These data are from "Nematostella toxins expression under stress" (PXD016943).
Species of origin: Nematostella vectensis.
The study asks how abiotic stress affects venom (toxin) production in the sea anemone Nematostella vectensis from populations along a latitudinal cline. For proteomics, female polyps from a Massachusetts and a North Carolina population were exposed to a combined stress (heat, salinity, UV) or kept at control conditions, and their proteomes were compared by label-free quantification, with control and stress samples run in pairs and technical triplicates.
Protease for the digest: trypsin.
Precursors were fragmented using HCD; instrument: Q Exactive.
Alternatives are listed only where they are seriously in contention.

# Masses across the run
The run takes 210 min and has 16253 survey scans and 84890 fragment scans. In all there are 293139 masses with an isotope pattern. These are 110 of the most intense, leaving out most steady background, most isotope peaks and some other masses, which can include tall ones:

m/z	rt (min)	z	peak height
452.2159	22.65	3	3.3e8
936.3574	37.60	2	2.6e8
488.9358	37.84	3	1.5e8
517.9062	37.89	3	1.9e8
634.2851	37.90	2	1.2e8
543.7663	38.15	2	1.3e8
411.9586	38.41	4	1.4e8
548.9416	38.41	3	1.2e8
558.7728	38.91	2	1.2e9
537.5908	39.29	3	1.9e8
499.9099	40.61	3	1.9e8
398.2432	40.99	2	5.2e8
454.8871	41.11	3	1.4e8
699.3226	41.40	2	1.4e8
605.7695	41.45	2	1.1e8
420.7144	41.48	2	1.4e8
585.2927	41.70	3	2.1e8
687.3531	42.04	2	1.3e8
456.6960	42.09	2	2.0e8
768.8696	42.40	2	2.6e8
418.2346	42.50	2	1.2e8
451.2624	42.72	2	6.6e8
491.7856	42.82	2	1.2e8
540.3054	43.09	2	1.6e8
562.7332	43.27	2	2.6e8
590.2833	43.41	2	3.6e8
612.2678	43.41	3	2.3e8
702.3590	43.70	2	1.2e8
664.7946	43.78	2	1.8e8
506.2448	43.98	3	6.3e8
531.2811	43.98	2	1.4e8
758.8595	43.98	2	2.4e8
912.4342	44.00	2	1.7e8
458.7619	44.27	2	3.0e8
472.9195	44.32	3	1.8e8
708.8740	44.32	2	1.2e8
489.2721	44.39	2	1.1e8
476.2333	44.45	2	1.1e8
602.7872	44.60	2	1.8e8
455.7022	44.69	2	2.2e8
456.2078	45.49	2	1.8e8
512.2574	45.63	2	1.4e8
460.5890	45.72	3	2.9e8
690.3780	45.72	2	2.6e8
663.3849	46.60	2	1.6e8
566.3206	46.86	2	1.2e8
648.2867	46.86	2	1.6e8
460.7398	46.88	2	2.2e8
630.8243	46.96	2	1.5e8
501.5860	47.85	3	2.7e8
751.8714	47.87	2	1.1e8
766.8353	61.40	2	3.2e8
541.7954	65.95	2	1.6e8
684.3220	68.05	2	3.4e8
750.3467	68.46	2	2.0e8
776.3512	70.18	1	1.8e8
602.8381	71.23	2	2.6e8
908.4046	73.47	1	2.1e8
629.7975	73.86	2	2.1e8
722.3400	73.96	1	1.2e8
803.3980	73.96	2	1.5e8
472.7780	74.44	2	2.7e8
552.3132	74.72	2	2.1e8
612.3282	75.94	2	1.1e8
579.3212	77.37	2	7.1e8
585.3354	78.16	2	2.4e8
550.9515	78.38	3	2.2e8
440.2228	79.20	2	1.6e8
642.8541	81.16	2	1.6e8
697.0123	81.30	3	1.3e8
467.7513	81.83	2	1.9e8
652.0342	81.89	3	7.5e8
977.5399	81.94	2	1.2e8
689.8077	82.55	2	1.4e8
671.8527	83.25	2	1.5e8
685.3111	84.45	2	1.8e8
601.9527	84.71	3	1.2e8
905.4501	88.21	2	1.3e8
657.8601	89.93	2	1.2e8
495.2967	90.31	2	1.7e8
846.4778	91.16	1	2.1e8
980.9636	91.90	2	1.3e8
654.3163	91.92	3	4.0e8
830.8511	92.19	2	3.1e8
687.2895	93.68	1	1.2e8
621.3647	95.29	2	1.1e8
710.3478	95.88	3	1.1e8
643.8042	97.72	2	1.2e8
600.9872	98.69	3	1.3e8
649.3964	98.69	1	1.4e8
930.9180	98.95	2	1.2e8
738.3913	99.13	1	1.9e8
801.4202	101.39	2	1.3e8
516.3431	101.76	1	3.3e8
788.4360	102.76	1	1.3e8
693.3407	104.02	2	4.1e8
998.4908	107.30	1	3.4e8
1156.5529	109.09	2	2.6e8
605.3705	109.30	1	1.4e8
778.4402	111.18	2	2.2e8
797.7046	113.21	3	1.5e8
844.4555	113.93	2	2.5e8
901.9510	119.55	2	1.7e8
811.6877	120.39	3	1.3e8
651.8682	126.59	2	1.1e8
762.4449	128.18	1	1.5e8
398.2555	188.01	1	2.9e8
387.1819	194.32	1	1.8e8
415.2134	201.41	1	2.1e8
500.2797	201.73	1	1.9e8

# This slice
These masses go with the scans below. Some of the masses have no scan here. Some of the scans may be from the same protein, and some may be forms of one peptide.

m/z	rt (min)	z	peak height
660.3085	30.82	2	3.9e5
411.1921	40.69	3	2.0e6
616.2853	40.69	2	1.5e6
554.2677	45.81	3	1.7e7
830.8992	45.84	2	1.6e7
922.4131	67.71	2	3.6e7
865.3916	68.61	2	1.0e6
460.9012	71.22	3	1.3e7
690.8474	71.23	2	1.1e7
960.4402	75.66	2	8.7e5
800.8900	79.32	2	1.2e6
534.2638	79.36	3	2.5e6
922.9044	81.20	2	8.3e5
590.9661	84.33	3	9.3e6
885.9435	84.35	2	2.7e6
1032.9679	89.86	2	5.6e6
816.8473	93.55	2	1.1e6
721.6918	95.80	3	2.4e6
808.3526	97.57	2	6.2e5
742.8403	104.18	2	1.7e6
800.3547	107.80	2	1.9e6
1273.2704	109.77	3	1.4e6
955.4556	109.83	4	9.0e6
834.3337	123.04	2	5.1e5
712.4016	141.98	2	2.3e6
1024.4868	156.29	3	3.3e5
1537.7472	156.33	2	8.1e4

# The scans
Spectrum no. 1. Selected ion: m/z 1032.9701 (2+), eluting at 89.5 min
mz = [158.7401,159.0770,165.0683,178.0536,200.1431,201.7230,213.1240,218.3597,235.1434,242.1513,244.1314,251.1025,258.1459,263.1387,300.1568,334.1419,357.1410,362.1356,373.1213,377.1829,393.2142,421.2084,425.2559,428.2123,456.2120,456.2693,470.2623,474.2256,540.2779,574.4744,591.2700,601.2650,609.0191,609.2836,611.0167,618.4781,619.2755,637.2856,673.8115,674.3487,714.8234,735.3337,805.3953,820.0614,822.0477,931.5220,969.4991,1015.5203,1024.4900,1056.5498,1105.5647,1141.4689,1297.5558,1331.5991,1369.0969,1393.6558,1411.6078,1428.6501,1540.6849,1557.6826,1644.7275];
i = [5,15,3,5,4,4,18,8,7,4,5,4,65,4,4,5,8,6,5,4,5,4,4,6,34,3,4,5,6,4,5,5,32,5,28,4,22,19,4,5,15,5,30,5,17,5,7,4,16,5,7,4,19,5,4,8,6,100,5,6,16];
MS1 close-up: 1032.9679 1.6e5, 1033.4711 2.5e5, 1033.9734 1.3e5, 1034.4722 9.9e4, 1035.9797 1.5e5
Best candidate: TGVYSEPDC[Carbamidomethyl]SSTQLDHGVL
Conf.: 99%
Alternative assignments: none in contention
Assigned peaks: 425.2559: y4, 540.2779: y5, 969.4991: y9, 1056.5498: y10, 1331.5991: y12, 1428.6501: y13, 714.8234: y13++, 1557.6826: y14, 1644.7275: y15, 159.0770: b2, 258.1459: b3, 421.2084: b4, 637.2856: b6, 1411.6078: y13-NH3, 1540.6849: y14-NH3, 619.2755: b6-H2O, 393.2142: a4, 235.1434: int. VY-CO, 242.1513: int. QL, 251.1025: int. YS, 263.1387: int. VY, 373.1213: int. PDC[Carbamidomethyl]

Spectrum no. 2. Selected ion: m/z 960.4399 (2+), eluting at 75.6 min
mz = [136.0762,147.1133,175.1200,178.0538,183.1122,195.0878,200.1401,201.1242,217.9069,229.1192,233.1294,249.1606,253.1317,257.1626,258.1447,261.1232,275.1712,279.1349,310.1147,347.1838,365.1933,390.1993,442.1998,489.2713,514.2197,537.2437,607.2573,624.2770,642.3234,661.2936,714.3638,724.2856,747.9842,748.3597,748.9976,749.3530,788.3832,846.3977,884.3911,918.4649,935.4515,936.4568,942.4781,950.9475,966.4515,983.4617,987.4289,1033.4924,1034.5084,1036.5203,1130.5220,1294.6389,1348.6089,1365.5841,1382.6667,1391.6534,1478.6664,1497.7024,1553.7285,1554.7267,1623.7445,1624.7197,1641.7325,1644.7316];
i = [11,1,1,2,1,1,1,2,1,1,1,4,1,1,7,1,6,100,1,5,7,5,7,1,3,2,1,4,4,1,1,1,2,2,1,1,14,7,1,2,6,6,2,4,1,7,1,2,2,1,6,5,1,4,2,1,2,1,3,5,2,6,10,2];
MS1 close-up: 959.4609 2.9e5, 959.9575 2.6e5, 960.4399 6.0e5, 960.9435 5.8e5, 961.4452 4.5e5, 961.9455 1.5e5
Best candidate: YIKNNDGIDTEQSYPY
Conf.: 75%
Alternative assignments: none in contention
Assigned peaks: 279.1349: y2, 442.1998: y3, 748.3597: b6, 918.4649: b8, 1033.4924: b9, 1391.6534: b12, 1478.6664: b13, 1641.7325: b14, 261.1232: y2-H2O, 1623.7445: b14-H2O, 1624.7197: b14-NH3, 249.1606: a2, 201.1242: int. ID-CO, 229.1192: int. ID, 136.0762: imm Y

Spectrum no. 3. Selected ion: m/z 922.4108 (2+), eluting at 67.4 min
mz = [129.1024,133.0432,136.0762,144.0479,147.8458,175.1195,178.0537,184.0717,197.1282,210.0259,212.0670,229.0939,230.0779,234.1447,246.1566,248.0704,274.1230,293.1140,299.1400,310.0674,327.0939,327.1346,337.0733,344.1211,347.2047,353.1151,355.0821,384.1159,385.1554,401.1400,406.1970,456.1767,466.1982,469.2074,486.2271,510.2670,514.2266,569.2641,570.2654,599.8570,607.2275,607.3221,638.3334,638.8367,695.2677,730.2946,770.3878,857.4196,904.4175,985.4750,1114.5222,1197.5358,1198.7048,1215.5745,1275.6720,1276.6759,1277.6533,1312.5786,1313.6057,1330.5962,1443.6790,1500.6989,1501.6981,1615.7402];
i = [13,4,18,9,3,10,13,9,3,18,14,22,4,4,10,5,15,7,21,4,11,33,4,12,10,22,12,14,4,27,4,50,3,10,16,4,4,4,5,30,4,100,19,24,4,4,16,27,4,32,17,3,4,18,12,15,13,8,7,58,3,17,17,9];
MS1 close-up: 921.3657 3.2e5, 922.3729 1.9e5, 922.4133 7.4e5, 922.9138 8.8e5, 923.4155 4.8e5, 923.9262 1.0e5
Best candidate: NNDGIDTEQSYPYTAR
Conf.: 99%
Alternative assignments: none in contention
Assigned peaks: 175.1195: y1, 246.1566: y2, 347.2047: y3, 510.2670: y4, 607.3221: y5, 770.3878: y6, 857.4196: y7, 985.4750: y8, 1114.5222: y9, 1215.5745: y10, 1330.5962: y11, 1443.6790: y12, 1500.6989: y13, 1615.7402: y14, 229.0939: b2, 344.1211: b3, 401.1400: b4, 514.2266: b5, 1312.5786: y11-H2O, 212.0670: b2-NH3, 327.0939: b3-NH3, 384.1159: b4-NH3, 230.0779: int. ND, 136.0762: imm Y, 1501.6981: y13 isotope

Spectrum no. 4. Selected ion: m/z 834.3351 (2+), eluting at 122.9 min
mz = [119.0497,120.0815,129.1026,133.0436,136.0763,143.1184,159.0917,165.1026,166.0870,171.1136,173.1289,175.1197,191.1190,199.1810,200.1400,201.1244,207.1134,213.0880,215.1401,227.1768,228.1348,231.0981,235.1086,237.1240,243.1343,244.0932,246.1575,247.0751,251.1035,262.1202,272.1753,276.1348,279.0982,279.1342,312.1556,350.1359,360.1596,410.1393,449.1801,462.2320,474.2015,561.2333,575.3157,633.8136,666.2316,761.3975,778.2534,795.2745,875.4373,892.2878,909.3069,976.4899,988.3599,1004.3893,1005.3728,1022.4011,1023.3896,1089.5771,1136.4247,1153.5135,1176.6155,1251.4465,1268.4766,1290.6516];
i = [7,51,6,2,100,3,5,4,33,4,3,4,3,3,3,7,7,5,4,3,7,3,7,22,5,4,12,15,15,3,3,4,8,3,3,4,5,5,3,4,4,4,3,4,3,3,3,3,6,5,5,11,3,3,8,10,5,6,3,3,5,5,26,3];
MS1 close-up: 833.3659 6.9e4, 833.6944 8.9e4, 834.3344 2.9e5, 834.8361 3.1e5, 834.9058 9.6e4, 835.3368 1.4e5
Best candidate: YGNNGC[Carbamidomethyl]EGGLMDYAF
Conf.: 99%
Alternative assignments: none in contention
Assigned peaks: 166.0870: y1, 237.1240: y2, 449.1801: b4, 666.2316: b6, 795.2745: b7, 1022.4011: b10, 1268.4766: b12, 778.2534: b7-NH3, 892.2878: b9-NH3, 1004.3893: b10-H2O, 1005.3728: b10-NH3, 1136.4247: b11-NH3, 1251.4465: b12-NH3, 143.1184: int. GL-CO, 171.1136: int. GL, 207.1134: int. YA-CO, 228.1348: int. GGL, 235.1086: int. YA, 244.0932: int. EGG, 247.0751: int. MD, 251.1035: int. DY-CO, 279.0982: int. DY, 350.1359: int. DYA, 360.1596: int. LMD, 410.1393: int. MDY, 120.0815: imm F, 133.0436: imm C(cam), 136.0763: imm Y

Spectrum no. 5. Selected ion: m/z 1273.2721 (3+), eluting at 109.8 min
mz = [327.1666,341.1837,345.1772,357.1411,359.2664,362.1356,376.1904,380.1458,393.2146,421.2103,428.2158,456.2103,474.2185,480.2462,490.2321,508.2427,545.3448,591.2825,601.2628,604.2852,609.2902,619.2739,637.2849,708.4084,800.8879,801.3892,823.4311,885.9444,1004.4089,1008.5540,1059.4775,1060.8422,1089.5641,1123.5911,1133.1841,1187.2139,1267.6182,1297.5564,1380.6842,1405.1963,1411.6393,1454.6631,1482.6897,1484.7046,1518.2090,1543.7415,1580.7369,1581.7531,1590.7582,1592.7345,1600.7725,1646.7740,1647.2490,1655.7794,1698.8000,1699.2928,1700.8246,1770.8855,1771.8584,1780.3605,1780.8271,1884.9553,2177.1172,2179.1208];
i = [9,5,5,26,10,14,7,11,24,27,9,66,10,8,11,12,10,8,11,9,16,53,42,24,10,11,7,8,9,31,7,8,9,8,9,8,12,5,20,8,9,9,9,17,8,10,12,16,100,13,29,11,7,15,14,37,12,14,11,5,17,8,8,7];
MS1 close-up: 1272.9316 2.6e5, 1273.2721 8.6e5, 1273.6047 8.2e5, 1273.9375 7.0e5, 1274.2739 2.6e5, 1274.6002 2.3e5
Best candidate: TGVYSEPDC[Carbamidomethyl]SSTQLDHGVLAVGYGAEDGKDYWLVK with an M+1 precursor
Conf.: 90%
Alternative assignments: none in contention
Assigned peaks: 359.2664: y3, 545.3448: y4, 708.4084: y5, 823.4311: y6, 1008.5540: y8, 1123.5911: y9, 1380.6842: y12, 1543.7415: y13, 1600.7725: y14, 800.8879: y14++, 1770.8855: y16, 885.9444: y16++, 2177.1172: y20, 1484.7046: y27++, 1590.7582: y29++, 1698.8000: y31++, 1187.2139: y32+++, 421.2103: b4, 508.2427: b5, 637.2849: b6, 1059.4775: b20++, 1581.7531: y29-H2O++, 1646.7740: y30-NH3++, 490.2321: b5-H2O, 619.2739: b6-H2O, 393.2146: a4, 480.2462: a5, 609.2902: a6, 362.1356: int. YSE-H2O, 380.1458: int. YSE, 801.3892: y14++ isotope, 1699.2928: y31++ isotope

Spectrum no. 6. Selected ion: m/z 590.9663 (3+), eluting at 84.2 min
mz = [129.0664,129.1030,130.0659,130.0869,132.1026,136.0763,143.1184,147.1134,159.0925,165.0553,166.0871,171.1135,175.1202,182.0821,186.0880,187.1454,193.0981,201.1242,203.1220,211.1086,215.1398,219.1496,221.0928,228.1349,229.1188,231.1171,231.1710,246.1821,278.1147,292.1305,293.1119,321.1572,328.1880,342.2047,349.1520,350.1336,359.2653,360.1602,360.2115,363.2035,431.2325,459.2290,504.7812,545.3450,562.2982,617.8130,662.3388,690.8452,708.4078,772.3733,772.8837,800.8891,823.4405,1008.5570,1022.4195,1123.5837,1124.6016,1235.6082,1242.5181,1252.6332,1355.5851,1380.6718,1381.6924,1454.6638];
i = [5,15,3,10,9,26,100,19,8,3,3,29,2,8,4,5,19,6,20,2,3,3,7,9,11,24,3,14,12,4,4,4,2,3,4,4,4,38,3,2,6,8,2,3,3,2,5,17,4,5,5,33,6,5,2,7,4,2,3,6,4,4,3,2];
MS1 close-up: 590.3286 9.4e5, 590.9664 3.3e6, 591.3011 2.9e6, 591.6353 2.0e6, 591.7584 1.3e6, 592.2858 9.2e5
Best candidate: AVGYGAEDGKDYWLVK
Conf.: 99%
Alternative assignments: none in contention
Assigned peaks: 147.1134: y1, 246.1821: y2, 359.2653: y3, 545.3450: y4, 708.4078: y5, 823.4405: y6, 1008.5570: y8, 504.7812: y8++, 1123.5837: y9, 562.2982: y9++, 1252.6332: y10, 662.3388: y11++, 1380.6718: y12, 690.8452: y12++, 772.3733: y13++, 800.8891: y14++, 171.1135: b2, 228.1349: b3, 129.1030: y1-H2O, 130.0869: y1-NH3, 1235.6082: y10-NH3, 617.8130: y10-H2O++, 143.1184: a2, 129.0664: int. GA, 193.0981: int. GY-CO, 221.0928: int. GY, 278.1147: int. GYG, 292.1305: int. YGA, 349.1520: int. GYGA, 136.0763: imm Y, 159.0925: imm W

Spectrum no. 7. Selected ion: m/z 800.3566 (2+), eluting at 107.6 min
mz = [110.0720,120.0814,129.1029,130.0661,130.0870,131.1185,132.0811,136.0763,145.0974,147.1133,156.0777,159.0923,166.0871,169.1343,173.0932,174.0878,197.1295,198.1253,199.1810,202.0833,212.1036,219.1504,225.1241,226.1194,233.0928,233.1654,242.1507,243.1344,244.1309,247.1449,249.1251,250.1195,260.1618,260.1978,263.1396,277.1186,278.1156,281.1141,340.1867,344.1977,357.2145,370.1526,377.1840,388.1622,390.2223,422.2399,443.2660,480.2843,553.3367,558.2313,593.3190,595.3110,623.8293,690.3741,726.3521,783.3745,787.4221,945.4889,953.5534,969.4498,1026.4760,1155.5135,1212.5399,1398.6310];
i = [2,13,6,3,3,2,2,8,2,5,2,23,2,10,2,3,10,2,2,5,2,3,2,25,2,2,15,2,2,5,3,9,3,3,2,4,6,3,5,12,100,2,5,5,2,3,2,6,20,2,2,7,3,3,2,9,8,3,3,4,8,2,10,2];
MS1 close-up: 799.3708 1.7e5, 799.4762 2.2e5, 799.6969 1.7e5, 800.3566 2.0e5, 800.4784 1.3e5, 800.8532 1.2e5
Best candidate: NSWGEGWGMN[Deamidated]GYIK
Conf.: 99%
Alternative assignments: none in contention
Assigned peaks: 147.1133: y1, 260.1978: y2, 480.2843: y4, 595.3110: y5, 726.3521: y6, 783.3745: y7, 969.4498: y8, 1026.4760: y9, 1155.5135: y10, 1212.5399: y11, 1398.6310: y12, 202.0833: b2, 388.1622: b3, 129.1029: y1-H2O, 130.0870: y1-NH3, 370.1526: b3-H2O, 174.0878: a2, 136.0763: imm Y, 159.0923: imm W

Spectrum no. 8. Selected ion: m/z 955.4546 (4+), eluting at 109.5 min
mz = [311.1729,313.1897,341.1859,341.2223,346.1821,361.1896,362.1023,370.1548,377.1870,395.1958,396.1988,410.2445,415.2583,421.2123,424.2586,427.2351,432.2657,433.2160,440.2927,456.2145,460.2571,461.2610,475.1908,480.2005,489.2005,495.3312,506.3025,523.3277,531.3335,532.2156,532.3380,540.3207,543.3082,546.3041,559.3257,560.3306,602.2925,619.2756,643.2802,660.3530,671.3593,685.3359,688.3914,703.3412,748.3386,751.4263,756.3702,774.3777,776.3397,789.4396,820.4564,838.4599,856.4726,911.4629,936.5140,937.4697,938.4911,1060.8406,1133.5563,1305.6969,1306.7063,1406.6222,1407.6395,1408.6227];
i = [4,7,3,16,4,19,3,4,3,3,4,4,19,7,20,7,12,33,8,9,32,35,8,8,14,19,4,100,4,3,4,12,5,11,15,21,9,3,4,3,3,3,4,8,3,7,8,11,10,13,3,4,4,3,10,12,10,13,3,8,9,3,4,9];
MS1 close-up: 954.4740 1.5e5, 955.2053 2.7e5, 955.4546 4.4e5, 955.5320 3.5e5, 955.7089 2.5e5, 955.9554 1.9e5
Best candidate: TGVYSEPDC[Carbamidomethyl]SSTQLDHGVLAVGYGAEDGKDYWLVK with an M+2 precursor
Conf.: 40%
Alternative assignments: none in contention
Assigned peaks: 1060.8406: y29+++, 421.2123: b4, 619.2756: b6-H2O

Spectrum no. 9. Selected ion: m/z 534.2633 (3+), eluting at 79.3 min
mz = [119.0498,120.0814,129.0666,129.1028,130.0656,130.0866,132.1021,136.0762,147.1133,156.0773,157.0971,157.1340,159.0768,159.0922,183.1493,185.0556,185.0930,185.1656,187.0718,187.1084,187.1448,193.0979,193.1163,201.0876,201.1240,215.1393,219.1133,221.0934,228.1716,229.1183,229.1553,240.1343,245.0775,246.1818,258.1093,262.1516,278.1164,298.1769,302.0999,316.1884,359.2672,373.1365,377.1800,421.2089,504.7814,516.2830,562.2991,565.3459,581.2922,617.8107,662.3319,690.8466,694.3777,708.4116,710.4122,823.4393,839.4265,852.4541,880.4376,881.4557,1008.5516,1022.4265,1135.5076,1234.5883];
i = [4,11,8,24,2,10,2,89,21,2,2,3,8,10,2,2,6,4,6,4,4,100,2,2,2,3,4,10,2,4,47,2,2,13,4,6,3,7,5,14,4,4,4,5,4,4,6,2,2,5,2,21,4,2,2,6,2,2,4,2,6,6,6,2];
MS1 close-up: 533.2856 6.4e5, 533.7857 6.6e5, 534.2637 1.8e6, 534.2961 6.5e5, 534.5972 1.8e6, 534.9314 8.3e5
Relative to scan 6, this peptide measures about 170.11 Da lighter. The peaks in common include that scan's y3, y5, y6, y8, y8++, y9++, y11++ and y12++.
Best candidate: GYGAEDGKDYWLVK
Conf.: 99%
Alternative assignments: none in contention
Assigned peaks: 147.1133: y1, 246.1818: y2, 359.2672: y3, 708.4116: y5, 823.4393: y6, 1008.5516: y8, 504.7814: y8++, 562.2991: y9++, 662.3319: y11++, 690.8466: y12++, 221.0934: b2, 278.1164: b3, 129.1028: y1-H2O, 130.0866: y1-NH3, 228.1716: y2-H2O, 229.1553: y2-NH3, 617.8107: y10-H2O++, 193.0979: a2, 129.0666: int. GA, 201.0876: int. AE, 245.0775: int. ED, 258.1093: int. GAE, 302.0999: int. EDG, 373.1365: int. GAED, 136.0762: imm Y, 159.0922: imm W

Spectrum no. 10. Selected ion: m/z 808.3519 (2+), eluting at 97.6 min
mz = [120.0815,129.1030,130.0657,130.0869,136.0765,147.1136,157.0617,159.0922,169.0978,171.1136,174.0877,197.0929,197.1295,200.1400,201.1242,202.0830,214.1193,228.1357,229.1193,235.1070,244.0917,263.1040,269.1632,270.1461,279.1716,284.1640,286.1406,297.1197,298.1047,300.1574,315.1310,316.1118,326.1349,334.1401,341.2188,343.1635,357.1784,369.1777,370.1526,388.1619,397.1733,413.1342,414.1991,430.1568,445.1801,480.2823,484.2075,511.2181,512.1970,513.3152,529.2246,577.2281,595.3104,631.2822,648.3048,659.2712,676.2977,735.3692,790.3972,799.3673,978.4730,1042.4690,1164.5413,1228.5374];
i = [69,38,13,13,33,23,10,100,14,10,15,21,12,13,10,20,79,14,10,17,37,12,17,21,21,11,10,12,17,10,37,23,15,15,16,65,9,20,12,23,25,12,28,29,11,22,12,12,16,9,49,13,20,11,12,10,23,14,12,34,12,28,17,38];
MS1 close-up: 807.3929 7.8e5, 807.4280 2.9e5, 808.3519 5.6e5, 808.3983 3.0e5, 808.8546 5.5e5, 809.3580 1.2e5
Relative to scan 7, this peptide measures about 15.99 Da heavier. The peaks in common include that scan's b2, b3, y1, y4 and y5. Moved by the same mass: scan 7's y7 to 799.3673, y9 to 1042.4690, y11 to 1228.5374.
Best candidate: NSWGEGWGM[Oxidation]N[Deamidated]GYIK
Conf.: 99%
Alternative assignments: none in contention
Assigned peaks: 147.1136: y1, 480.2823: y4, 595.3104: y5, 799.3673: y7, 1042.4690: y9, 1228.5374: y11, 202.0830: b2, 388.1619: b3, 445.1801: b4, 129.1030: y1-H2O, 130.0869: y1-NH3, 735.3692: y7-CH4SO, 978.4730: y9-CH4SO, 1164.5413: y11-CH4SO, 370.1526: b3-H2O, 174.0877: a2, 244.0917: int. GEG, 136.0765: imm Y, 159.0922: imm W

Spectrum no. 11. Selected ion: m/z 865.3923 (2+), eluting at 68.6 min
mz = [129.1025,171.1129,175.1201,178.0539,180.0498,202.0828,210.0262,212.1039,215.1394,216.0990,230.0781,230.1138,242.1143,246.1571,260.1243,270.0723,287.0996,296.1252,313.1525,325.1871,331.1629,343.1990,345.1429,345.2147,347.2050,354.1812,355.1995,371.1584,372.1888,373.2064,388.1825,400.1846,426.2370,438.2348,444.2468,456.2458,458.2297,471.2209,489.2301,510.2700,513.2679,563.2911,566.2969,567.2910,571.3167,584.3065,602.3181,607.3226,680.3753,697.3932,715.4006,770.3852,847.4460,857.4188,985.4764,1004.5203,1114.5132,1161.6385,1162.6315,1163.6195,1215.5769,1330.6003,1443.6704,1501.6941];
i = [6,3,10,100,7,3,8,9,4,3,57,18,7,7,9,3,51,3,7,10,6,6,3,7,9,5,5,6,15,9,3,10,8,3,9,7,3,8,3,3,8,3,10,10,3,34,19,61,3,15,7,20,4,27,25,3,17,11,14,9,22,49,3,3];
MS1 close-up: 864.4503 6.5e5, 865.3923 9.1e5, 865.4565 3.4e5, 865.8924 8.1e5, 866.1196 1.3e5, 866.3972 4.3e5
Compared with scan 3, the neutral mass is about 114.04 Da lighter. Recurring here: scan 3's y5, y6, y7, y8, y9, y10, y11 and y12. Shifted by that mass: scan 3's b3 to 230.0781 (b2 here), b4 to 287.0996 (b3 here), b5 to 400.1846 (b4 here).
Best candidate: NDGIDTEQSYPYTAR
Conf.: 99%
Alternative assignments: none in contention
Assigned peaks: 175.1201: y1, 246.1571: y2, 347.2050: y3, 510.2700: y4, 607.3226: y5, 770.3852: y6, 857.4188: y7, 985.4764: y8, 1114.5132: y9, 1215.5769: y10, 1330.6003: y11, 1443.6704: y12, 230.0781: b2, 287.0996: b3, 400.1846: b4, 270.0723: b3-NH3, 202.0828: a2, 372.1888: a4, 171.1129: int. GI, 216.0990: int. QS, 345.1429: int. EQS

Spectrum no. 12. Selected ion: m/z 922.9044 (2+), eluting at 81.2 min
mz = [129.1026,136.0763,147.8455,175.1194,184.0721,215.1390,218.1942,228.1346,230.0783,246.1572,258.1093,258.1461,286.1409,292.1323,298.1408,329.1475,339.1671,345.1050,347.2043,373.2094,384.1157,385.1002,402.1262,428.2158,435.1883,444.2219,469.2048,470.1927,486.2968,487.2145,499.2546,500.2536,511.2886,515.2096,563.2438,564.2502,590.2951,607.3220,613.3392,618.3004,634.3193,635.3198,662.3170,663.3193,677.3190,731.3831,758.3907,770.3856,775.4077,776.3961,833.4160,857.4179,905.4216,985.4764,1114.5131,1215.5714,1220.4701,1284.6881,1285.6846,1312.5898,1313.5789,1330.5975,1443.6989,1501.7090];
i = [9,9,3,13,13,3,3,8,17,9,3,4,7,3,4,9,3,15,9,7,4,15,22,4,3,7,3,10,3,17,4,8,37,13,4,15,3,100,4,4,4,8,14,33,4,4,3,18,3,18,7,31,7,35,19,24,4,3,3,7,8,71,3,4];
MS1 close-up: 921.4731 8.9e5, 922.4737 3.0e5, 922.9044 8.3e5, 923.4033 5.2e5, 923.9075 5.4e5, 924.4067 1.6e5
Relative to scan 3, this peptide measures about 0.99 Da heavier. Recurring here: scan 3's y3, y5, y6, y7, y8, y9, y10 and y11. Shifted by that mass: scan 3's b2 to 230.0783, b3 to 345.1050, b4 to 402.1262, b5 to 515.2096.
Best candidate: NN[Deamidated]DGIDTEQSYPYTAR
Conf.: 60%
Alternative assignments: N[Deamidated]NDGIDTEQSYPYTAR, 35%
Same sequence; the site is what is uncertain.
Assigned peaks (top candidate): 175.1194: y1, 246.1572: y2, 347.2043: y3, 607.3220: y5, 770.3856: y6, 857.4179: y7, 985.4764: y8, 1114.5131: y9, 1215.5714: y10, 1330.5975: y11, 230.0783: b2, 345.1050: b3, 402.1262: b4, 515.2096: b5, 590.2951: y5-NH3, 1312.5898: y11-H2O, 1313.5789: y11-NH3, 384.1157: b4-H2O, 385.1002: b4-NH3, 1220.4701: b11-H2O, 487.2145: a5, 258.1093: int. EQ, 286.1409: int. DGI, 136.0763: imm Y

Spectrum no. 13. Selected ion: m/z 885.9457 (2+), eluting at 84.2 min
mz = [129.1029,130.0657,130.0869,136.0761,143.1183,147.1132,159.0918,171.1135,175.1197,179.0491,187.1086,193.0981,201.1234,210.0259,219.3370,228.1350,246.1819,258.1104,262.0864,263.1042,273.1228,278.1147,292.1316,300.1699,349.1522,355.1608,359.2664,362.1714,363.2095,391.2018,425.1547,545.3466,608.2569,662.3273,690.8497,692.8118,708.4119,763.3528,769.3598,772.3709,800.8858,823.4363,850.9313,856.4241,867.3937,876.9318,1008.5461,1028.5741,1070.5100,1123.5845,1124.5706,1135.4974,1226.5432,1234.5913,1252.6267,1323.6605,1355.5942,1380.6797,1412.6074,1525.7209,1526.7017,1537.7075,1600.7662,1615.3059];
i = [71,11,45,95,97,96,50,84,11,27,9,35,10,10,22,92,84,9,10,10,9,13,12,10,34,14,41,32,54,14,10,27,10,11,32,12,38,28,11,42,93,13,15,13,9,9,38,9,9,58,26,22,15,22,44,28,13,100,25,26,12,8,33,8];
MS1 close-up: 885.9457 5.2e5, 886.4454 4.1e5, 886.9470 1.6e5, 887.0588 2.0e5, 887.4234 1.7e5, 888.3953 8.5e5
The same neutral mass as scan 6, in a different charge state and at about the same time. The peaks in common include scan 6's y8, y9, y10, y11++, y12, y12++, y13++ and y14++.
Best candidate: AVGYGAEDGKDYWLVK
Conf.: 99%
Alternative assignments: none in contention
Assigned peaks: 147.1132: y1, 246.1819: y2, 359.2664: y3, 545.3466: y4, 708.4119: y5, 823.4363: y6, 1008.5461: y8, 1123.5845: y9, 1252.6267: y10, 1323.6605: y11, 662.3273: y11++, 1380.6797: y12, 690.8497: y12++, 772.3709: y13++, 1600.7662: y14, 800.8858: y14++, 171.1135: b2, 228.1350: b3, 391.2018: b4, 1226.5432: b12, 1412.6074: b13, 1525.7209: b14, 763.3528: b14++, 129.1029: y1-H2O, 130.0869: y1-NH3, 1526.7017: y13-NH3, 143.1183: a2, 876.9318: precursor-H2O++, 258.1104: int. GAE, 278.1147: int. GYG, 292.1316: int. YGA, 300.1699: int. WL, 349.1522: int. GYGA, 136.0761: imm Y, 159.0918: imm W

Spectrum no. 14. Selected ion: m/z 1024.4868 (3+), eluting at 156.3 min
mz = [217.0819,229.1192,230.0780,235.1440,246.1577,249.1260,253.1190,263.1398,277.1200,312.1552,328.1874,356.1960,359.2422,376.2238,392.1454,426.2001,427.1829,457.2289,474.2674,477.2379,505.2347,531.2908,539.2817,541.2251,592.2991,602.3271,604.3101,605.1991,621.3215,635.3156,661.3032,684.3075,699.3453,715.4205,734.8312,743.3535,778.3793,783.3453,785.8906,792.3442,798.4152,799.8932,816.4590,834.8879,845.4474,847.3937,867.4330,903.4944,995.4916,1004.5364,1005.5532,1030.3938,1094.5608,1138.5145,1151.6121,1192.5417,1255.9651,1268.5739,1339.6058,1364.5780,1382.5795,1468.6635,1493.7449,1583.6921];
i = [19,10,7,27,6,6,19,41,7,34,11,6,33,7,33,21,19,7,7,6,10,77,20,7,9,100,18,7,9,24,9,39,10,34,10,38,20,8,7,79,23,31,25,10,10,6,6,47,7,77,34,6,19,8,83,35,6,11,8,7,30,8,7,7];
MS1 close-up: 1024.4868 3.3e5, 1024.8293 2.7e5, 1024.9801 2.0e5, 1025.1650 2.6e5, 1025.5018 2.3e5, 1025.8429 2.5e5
Best candidate: VYLDTWSSDAEDPVDNLFTSTIAGDLAR
Conf.: 90%
Alternative assignments: none in contention
Assigned peaks: 246.1577: y2, 359.2422: y3, 474.2674: y4, 531.2908: y5, 602.3271: y6, 715.4205: y7, 816.4590: y8, 903.4944: y9, 1004.5364: y10, 1151.6121: y11, 845.4474: y16++, 263.1398: b2, 376.2238: b3, 592.2991: b5, 778.3793: b6, 1138.5145: b10, 1382.5795: b12, 1339.6058: y25-H2O++, 847.3937: b7-H2O, 1364.5780: b12-H2O, 235.1440: a2, 217.0819: int. DT, 229.1192: int. LD, 230.0780: int. DN, 249.1260: int. FT, 312.1552: int. DPV, 426.2001: int. PVDN, 427.1829: int. DPVD, 539.2817: int. PVDNL

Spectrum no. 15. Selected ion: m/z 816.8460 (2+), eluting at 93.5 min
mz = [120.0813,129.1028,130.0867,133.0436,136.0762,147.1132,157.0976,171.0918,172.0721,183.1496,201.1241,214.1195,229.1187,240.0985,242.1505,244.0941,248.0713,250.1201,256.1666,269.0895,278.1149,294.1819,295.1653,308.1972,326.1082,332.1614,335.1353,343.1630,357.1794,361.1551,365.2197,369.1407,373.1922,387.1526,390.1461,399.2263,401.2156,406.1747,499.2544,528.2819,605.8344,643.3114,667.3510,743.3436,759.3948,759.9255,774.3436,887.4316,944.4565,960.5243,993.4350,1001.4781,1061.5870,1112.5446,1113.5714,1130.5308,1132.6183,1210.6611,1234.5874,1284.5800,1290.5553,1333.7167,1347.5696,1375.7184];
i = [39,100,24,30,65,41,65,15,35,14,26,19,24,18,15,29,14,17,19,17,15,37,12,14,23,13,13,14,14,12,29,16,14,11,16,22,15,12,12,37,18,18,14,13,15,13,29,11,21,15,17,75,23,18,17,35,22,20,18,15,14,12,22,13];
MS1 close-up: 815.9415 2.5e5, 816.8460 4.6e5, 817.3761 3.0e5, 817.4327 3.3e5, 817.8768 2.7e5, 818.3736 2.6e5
Best candidate: GNNGC[Carbamidomethyl]EGGLMDYAFK
Conf.: 99%
Alternative assignments: none in contention
Assigned peaks: 147.1132: y1, 294.1819: y2, 365.2197: y3, 528.2819: y4, 643.3114: y5, 774.3436: y6, 887.4316: y7, 944.4565: y8, 1001.4781: y9, 1130.5308: y10, 1290.5553: y11, 1347.5696: y12, 172.0721: b2, 129.1028: y1-H2O, 130.0867: y1-NH3, 269.0895: b3-NH3, 326.1082: b4-NH3, 244.0941: int. EGG, 357.1794: int. EGGL, 120.0813: imm F, 133.0436: imm C(cam), 136.0762: imm Y

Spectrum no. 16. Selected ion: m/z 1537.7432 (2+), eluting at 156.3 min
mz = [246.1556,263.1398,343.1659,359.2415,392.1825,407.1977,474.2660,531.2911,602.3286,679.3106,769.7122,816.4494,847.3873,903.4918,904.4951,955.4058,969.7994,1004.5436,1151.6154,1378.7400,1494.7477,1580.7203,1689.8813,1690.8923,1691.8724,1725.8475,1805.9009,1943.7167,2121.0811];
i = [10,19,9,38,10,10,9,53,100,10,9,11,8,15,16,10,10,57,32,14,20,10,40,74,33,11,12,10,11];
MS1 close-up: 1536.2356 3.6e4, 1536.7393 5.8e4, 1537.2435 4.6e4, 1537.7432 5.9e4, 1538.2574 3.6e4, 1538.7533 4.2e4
Best candidate: VYLDTWSSDAEDPVDNLFTSTIAGDLAR with an M+3 precursor
Conf.: 85%
Alternative assignments: none in contention
Assigned peaks: 246.1556: y2, 359.2415: y3, 474.2660: y4, 531.2911: y5, 602.3286: y6, 816.4494: y8, 903.4918: y9, 1004.5436: y10, 1151.6154: y11, 1378.7400: y13, 1689.8813: y16, 263.1398: b2, 847.3873: b7-H2O, 392.1825: int. YLD, 904.4951: y9 isotope, 1690.8923: y16 isotope

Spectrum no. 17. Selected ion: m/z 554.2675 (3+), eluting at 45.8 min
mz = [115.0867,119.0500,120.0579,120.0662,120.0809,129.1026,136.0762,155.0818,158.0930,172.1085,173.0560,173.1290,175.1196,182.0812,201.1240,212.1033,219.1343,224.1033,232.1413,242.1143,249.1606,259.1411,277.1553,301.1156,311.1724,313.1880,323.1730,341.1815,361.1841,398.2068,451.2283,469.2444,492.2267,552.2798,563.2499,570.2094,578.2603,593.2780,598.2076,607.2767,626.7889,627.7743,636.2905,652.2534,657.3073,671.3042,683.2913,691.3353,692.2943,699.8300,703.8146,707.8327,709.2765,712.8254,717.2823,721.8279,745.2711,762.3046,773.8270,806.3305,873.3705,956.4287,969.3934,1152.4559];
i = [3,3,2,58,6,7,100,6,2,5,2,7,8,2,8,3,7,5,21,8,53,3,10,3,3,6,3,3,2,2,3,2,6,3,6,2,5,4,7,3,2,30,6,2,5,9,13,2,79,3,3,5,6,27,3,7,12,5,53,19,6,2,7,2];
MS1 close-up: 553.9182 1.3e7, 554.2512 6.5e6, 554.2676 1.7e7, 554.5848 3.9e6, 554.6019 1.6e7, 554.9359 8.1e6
Best candidate: DGQC[Carbamidomethyl]HFKPGSVGATVT
Conf.: 99%
Alternative assignments: none in contention
Assigned peaks: 120.0662: y1, 219.1343: y2, 173.0560: b2, 301.1156: b3, 598.2076: b5, 745.2711: b6, 873.3705: b7, 607.2767: b11++, 671.3042: b13++, 721.8279: b14++, 201.1240: y2-H2O, 626.7889: b12-H2O++, 712.8254: b14-H2O++, 570.2094: a5, 717.2823: a6, 224.1033: int. PGS-H2O, 242.1143: int. PGS, 341.1815: int. PGSV, 398.2068: int. PGSVG, 469.2444: int. PGSVGA, 120.0809: imm F

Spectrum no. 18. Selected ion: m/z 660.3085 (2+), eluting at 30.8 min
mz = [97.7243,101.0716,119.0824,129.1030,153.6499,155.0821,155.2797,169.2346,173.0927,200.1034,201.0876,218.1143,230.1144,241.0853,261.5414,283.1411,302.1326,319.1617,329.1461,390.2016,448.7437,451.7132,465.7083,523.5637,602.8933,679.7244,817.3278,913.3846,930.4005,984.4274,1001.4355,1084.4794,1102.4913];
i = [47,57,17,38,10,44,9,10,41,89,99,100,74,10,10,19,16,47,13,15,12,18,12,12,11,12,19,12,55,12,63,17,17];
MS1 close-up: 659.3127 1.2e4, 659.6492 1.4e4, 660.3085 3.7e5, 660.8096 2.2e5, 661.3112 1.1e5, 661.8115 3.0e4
Best candidate: NKDNQC[Carbamidomethyl]GIATQA
Conf.: 90%
Alternative assignments: none in contention
Assigned peaks: 218.1143: y2, 319.1617: y3, 390.2016: y4, 817.3278: b7, 930.4005: b8, 465.7083: b8++, 1001.4355: b9, 1102.4913: b10, 200.1034: y2-H2O, 201.0876: y2-NH3, 302.1326: y3-NH3, 913.3846: b8-NH3, 984.4274: b9-NH3, 1084.4794: b10-H2O, 155.0821: int. AT-H2O, 173.0927: int. AT, 230.1144: int. TQ, 101.0716: imm Q

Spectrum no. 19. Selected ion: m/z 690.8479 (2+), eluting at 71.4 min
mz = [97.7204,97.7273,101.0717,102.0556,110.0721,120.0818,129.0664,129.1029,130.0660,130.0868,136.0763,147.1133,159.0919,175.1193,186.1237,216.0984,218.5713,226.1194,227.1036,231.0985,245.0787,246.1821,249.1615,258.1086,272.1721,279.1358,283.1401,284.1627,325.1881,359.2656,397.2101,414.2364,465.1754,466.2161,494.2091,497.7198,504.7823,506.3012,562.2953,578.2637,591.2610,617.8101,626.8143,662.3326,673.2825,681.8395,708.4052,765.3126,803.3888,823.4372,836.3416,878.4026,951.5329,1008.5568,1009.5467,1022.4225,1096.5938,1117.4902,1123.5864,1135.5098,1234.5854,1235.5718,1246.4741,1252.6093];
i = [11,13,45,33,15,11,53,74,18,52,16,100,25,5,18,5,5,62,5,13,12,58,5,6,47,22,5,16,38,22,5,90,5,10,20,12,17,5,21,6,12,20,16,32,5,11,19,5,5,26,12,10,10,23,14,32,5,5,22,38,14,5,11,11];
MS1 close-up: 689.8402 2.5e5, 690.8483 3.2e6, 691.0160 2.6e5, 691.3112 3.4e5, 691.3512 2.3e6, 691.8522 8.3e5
Against scan 9, this peptide measures about 220.09 Da lighter. The peaks in common include scan 9's y2, y3, y5, y6, y8, y8++, y9++ and y11++.
Best candidate: GAEDGKDYWLVK
Conf.: 99%
Alternative assignments: none in contention
Assigned peaks: 147.1133: y1, 246.1821: y2, 359.2656: y3, 708.4052: y5, 823.4372: y6, 951.5329: y7, 1008.5568: y8, 504.7823: y8++, 1123.5864: y9, 562.2953: y9++, 1252.6093: y10, 626.8143: y10++, 662.3326: y11++, 129.0664: b2, 258.1086: b3, 673.2825: b7, 836.3416: b8, 1022.4225: b9, 1135.5098: b10, 1234.5854: b11, 129.1029: y1-H2O, 130.0868: y1-NH3, 617.8101: y10-H2O++, 1117.4902: b10-H2O, 101.0717: a2, 681.8395: precursor-H2O++, 186.1237: int. GK, 245.0787: int. ED, 465.1754: int. DYW, 578.2637: int. DYWL, 102.0556: imm E, 136.0763: imm Y, 159.0919: imm W

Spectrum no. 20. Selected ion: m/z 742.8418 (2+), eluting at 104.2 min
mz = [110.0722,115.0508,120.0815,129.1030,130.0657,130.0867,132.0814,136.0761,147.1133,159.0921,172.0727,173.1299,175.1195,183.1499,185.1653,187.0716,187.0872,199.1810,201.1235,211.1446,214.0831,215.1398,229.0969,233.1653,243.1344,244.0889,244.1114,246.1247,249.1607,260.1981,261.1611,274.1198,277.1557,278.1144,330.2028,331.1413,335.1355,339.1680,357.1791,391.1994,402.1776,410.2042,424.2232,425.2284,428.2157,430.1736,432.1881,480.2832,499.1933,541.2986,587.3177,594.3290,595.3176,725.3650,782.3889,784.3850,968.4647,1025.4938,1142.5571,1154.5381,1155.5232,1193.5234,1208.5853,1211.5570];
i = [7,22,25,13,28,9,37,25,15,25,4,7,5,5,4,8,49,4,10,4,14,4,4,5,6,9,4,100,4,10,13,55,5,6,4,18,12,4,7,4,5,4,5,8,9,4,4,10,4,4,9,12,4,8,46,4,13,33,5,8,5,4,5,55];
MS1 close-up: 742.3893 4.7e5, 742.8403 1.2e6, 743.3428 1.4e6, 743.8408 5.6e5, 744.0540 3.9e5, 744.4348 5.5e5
Compared with scan 7, this peptide measures about 115.03 Da lighter. Shared peaks include scan 7's y1, y2 and y4.
Best candidate: SWGEGWGMNGYIK
Conf.: 99%
Alternative assignments: none in contention
Assigned peaks: 147.1133: y1, 260.1981: y2, 480.2832: y4, 594.3290: y5, 725.3650: y6, 782.3889: y7, 968.4647: y8, 1025.4938: y9, 1154.5381: y10, 1211.5570: y11, 274.1198: b2, 331.1413: b3, 129.1030: y1-H2O, 130.0867: y1-NH3, 499.1933: b5-H2O, 246.1247: a2, 172.0727: int. NG, 187.0716: int. GE, 244.1114: int. WG, 249.1607: int. YI-CO, 277.1557: int. YI, 335.1355: int. NGY, 430.1736: int. WGEG, 136.0761: imm Y, 159.0921: imm W

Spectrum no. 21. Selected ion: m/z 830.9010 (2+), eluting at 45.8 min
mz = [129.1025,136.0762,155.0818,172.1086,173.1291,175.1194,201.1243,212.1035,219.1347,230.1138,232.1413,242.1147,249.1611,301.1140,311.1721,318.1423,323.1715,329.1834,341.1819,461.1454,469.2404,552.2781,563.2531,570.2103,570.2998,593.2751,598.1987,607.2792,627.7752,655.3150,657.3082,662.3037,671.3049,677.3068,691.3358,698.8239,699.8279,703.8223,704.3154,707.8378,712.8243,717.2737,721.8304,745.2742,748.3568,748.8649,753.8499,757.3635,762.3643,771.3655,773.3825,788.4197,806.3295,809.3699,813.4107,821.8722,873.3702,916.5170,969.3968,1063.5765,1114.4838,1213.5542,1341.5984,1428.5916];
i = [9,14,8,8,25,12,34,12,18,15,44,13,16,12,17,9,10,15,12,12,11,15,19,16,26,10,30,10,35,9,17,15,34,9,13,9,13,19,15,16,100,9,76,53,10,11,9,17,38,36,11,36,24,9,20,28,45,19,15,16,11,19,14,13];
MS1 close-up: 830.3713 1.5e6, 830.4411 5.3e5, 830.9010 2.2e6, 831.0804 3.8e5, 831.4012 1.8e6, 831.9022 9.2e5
The same neutral mass as scan 17, in a different charge state and at about the same time. The peaks in common include scan 17's b3, b5, b6, b7, b11++, b13++, b14++ and y2.
Best candidate: DGQC[Carbamidomethyl]HFKPGSVGATVT
Conf.: 99%
Alternative assignments: none in contention
Assigned peaks: 219.1347: y2, 788.4197: y9, 916.5170: y10, 1063.5765: y11, 773.3825: y15++, 301.1140: b3, 461.1454: b4, 598.1987: b5, 745.2742: b6, 873.3702: b7, 1114.4838: b10, 1213.5542: b11, 607.2792: b11++, 1341.5984: b13, 671.3049: b13++, 721.8304: b14++, 771.3655: b15++, 201.1243: y2-H2O, 662.3037: b13-H2O++, 712.8243: b14-H2O++, 762.3643: b15-H2O++, 570.2103: a5, 155.0818: int. PG, 212.1035: int. GAT-H2O, 230.1138: int. GAT, 242.1147: int. PGS, 329.1834: int. VGAT, 341.1819: int. PGSV, 469.2404: int. PGSVGA

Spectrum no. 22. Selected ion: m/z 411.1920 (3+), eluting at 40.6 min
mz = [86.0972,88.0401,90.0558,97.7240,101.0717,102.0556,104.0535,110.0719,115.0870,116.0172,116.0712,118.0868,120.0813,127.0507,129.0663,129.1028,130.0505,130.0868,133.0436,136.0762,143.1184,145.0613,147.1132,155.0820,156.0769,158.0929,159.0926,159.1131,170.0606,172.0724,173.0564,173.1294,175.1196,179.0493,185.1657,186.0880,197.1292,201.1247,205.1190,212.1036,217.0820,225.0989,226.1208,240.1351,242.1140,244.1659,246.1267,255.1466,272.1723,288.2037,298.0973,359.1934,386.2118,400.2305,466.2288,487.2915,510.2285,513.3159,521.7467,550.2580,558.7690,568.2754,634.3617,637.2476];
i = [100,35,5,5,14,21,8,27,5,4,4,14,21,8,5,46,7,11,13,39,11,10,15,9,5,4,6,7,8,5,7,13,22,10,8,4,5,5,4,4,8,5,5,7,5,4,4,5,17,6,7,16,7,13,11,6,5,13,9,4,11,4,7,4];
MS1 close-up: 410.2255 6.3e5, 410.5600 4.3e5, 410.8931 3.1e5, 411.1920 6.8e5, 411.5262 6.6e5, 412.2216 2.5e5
Against scan 21, the neutral mass is about 429.23 Da lighter. Shifted by that mass, divided by the ion's charge: that scan's y9 to 359.1934 (y4 here), y10 to 487.2915 (y5 here), y15++ to 558.7690 (y10++ here).
Best candidate: DGQC[Carbamidomethyl]HFKPGSV
Conf.: 99%
Alternative assignments: none in contention
Assigned peaks: 118.0868: y1, 205.1190: y2, 359.1934: y4, 487.2915: y5, 634.3617: y6, 386.2118: y7++, 466.2288: y8++, 558.7690: y10++, 173.0564: b2, 521.7467: y9-NH3++, 550.2580: y10-NH3++, 88.0401: a1, 145.0613: a2, 242.1140: int. PGS, 101.0717: imm Q, 110.0719: imm H, 120.0813: imm F, 133.0436: imm C(cam)

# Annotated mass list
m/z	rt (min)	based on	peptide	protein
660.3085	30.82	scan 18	NKDNQC[Carbamidomethyl]GIATQA	Cathepsin L (A7RPY5)
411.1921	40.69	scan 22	DGQC[Carbamidomethyl]HFKPGSV	Cathepsin L (A7RPY5)
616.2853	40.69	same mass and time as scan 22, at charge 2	DGQC[Carbamidomethyl]HFKPGSV	Cathepsin L (A7RPY5)
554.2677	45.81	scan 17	DGQC[Carbamidomethyl]HFKPGSVGATVT	Cathepsin L (A7RPY5)
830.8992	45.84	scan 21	DGQC[Carbamidomethyl]HFKPGSVGATVT	Cathepsin L (A7RPY5)
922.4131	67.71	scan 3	NNDGIDTEQSYPYTAR	Cathepsin L (A7RPY5)
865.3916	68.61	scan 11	NDGIDTEQSYPYTAR	Cathepsin L (A7RPY5)
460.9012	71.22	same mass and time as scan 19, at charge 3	GAEDGKDYWLVK	Cathepsin L (A7RPY5)
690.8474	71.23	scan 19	GAEDGKDYWLVK	Cathepsin L (A7RPY5)
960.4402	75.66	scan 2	YIKNNDGIDTEQSYPY (uncertain)	Cathepsin L (A7RPY5), if the peptide is right
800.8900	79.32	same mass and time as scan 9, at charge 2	GYGAEDGKDYWLVK	Cathepsin L (A7RPY5)
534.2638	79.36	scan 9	GYGAEDGKDYWLVK	Cathepsin L (A7RPY5)
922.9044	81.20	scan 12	NN[Deamidated]DGIDTEQSYPYTAR (site uncertain)	Cathepsin L (A7RPY5)
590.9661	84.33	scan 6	AVGYGAEDGKDYWLVK	Cathepsin L (A7RPY5)
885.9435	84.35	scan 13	AVGYGAEDGKDYWLVK	Cathepsin L (A7RPY5)
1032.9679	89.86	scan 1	TGVYSEPDC[Carbamidomethyl]SSTQLDHGVL	Cathepsin L (A7RPY5)
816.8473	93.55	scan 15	GNNGC[Carbamidomethyl]EGGLMDYAFK	Cathepsin L (A7RPY5)
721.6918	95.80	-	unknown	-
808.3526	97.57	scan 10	NSWGEGWGM[Oxidation]N[Deamidated]GYIK	Cathepsin L (A7RPY5)
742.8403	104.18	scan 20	SWGEGWGMNGYIK	Cathepsin L (A7RPY5)
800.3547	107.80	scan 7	NSWGEGWGMN[Deamidated]GYIK	Cathepsin L (A7RPY5)
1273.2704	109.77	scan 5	TGVYSEPDC[Carbamidomethyl]SSTQLDHGVLAVGYGAEDGKDYWLVK with an M+1 precursor	Cathepsin L (A7RPY5)
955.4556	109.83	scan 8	TGVYSEPDC[Carbamidomethyl]SSTQLDHGVLAVGYGAEDGKDYWLVK with an M+2 precursor (only a guess)	Cathepsin L (A7RPY5), if the peptide is right
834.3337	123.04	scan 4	YGNNGC[Carbamidomethyl]EGGLMDYAF	Cathepsin L (A7RPY5)
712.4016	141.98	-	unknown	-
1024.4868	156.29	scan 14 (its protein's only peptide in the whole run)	VYLDTWSSDAEDPVDNLFTSTIAGDLAR	Uncharacterized protein (A7RXV5) (rests on one peptide)
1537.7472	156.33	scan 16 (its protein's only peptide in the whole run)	VYLDTWSSDAEDPVDNLFTSTIAGDLAR with an M+3 precursor	Uncharacterized protein (A7RXV5) (rests on one peptide)

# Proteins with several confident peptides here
- Scans 1, 3, 4, 5, 6, 7, 9, 10, 11, 12, 13, 15, 17, 18, 19, 20, 21 and 22: 14 peptides of Cathepsin L (NEMVEDRAFT_v1g180651, A7RPY5). These scans cover residues 168-183, 187-218, 257-305 and 309-320 of its 325 residues. Scans 2 and 8 may belong here too.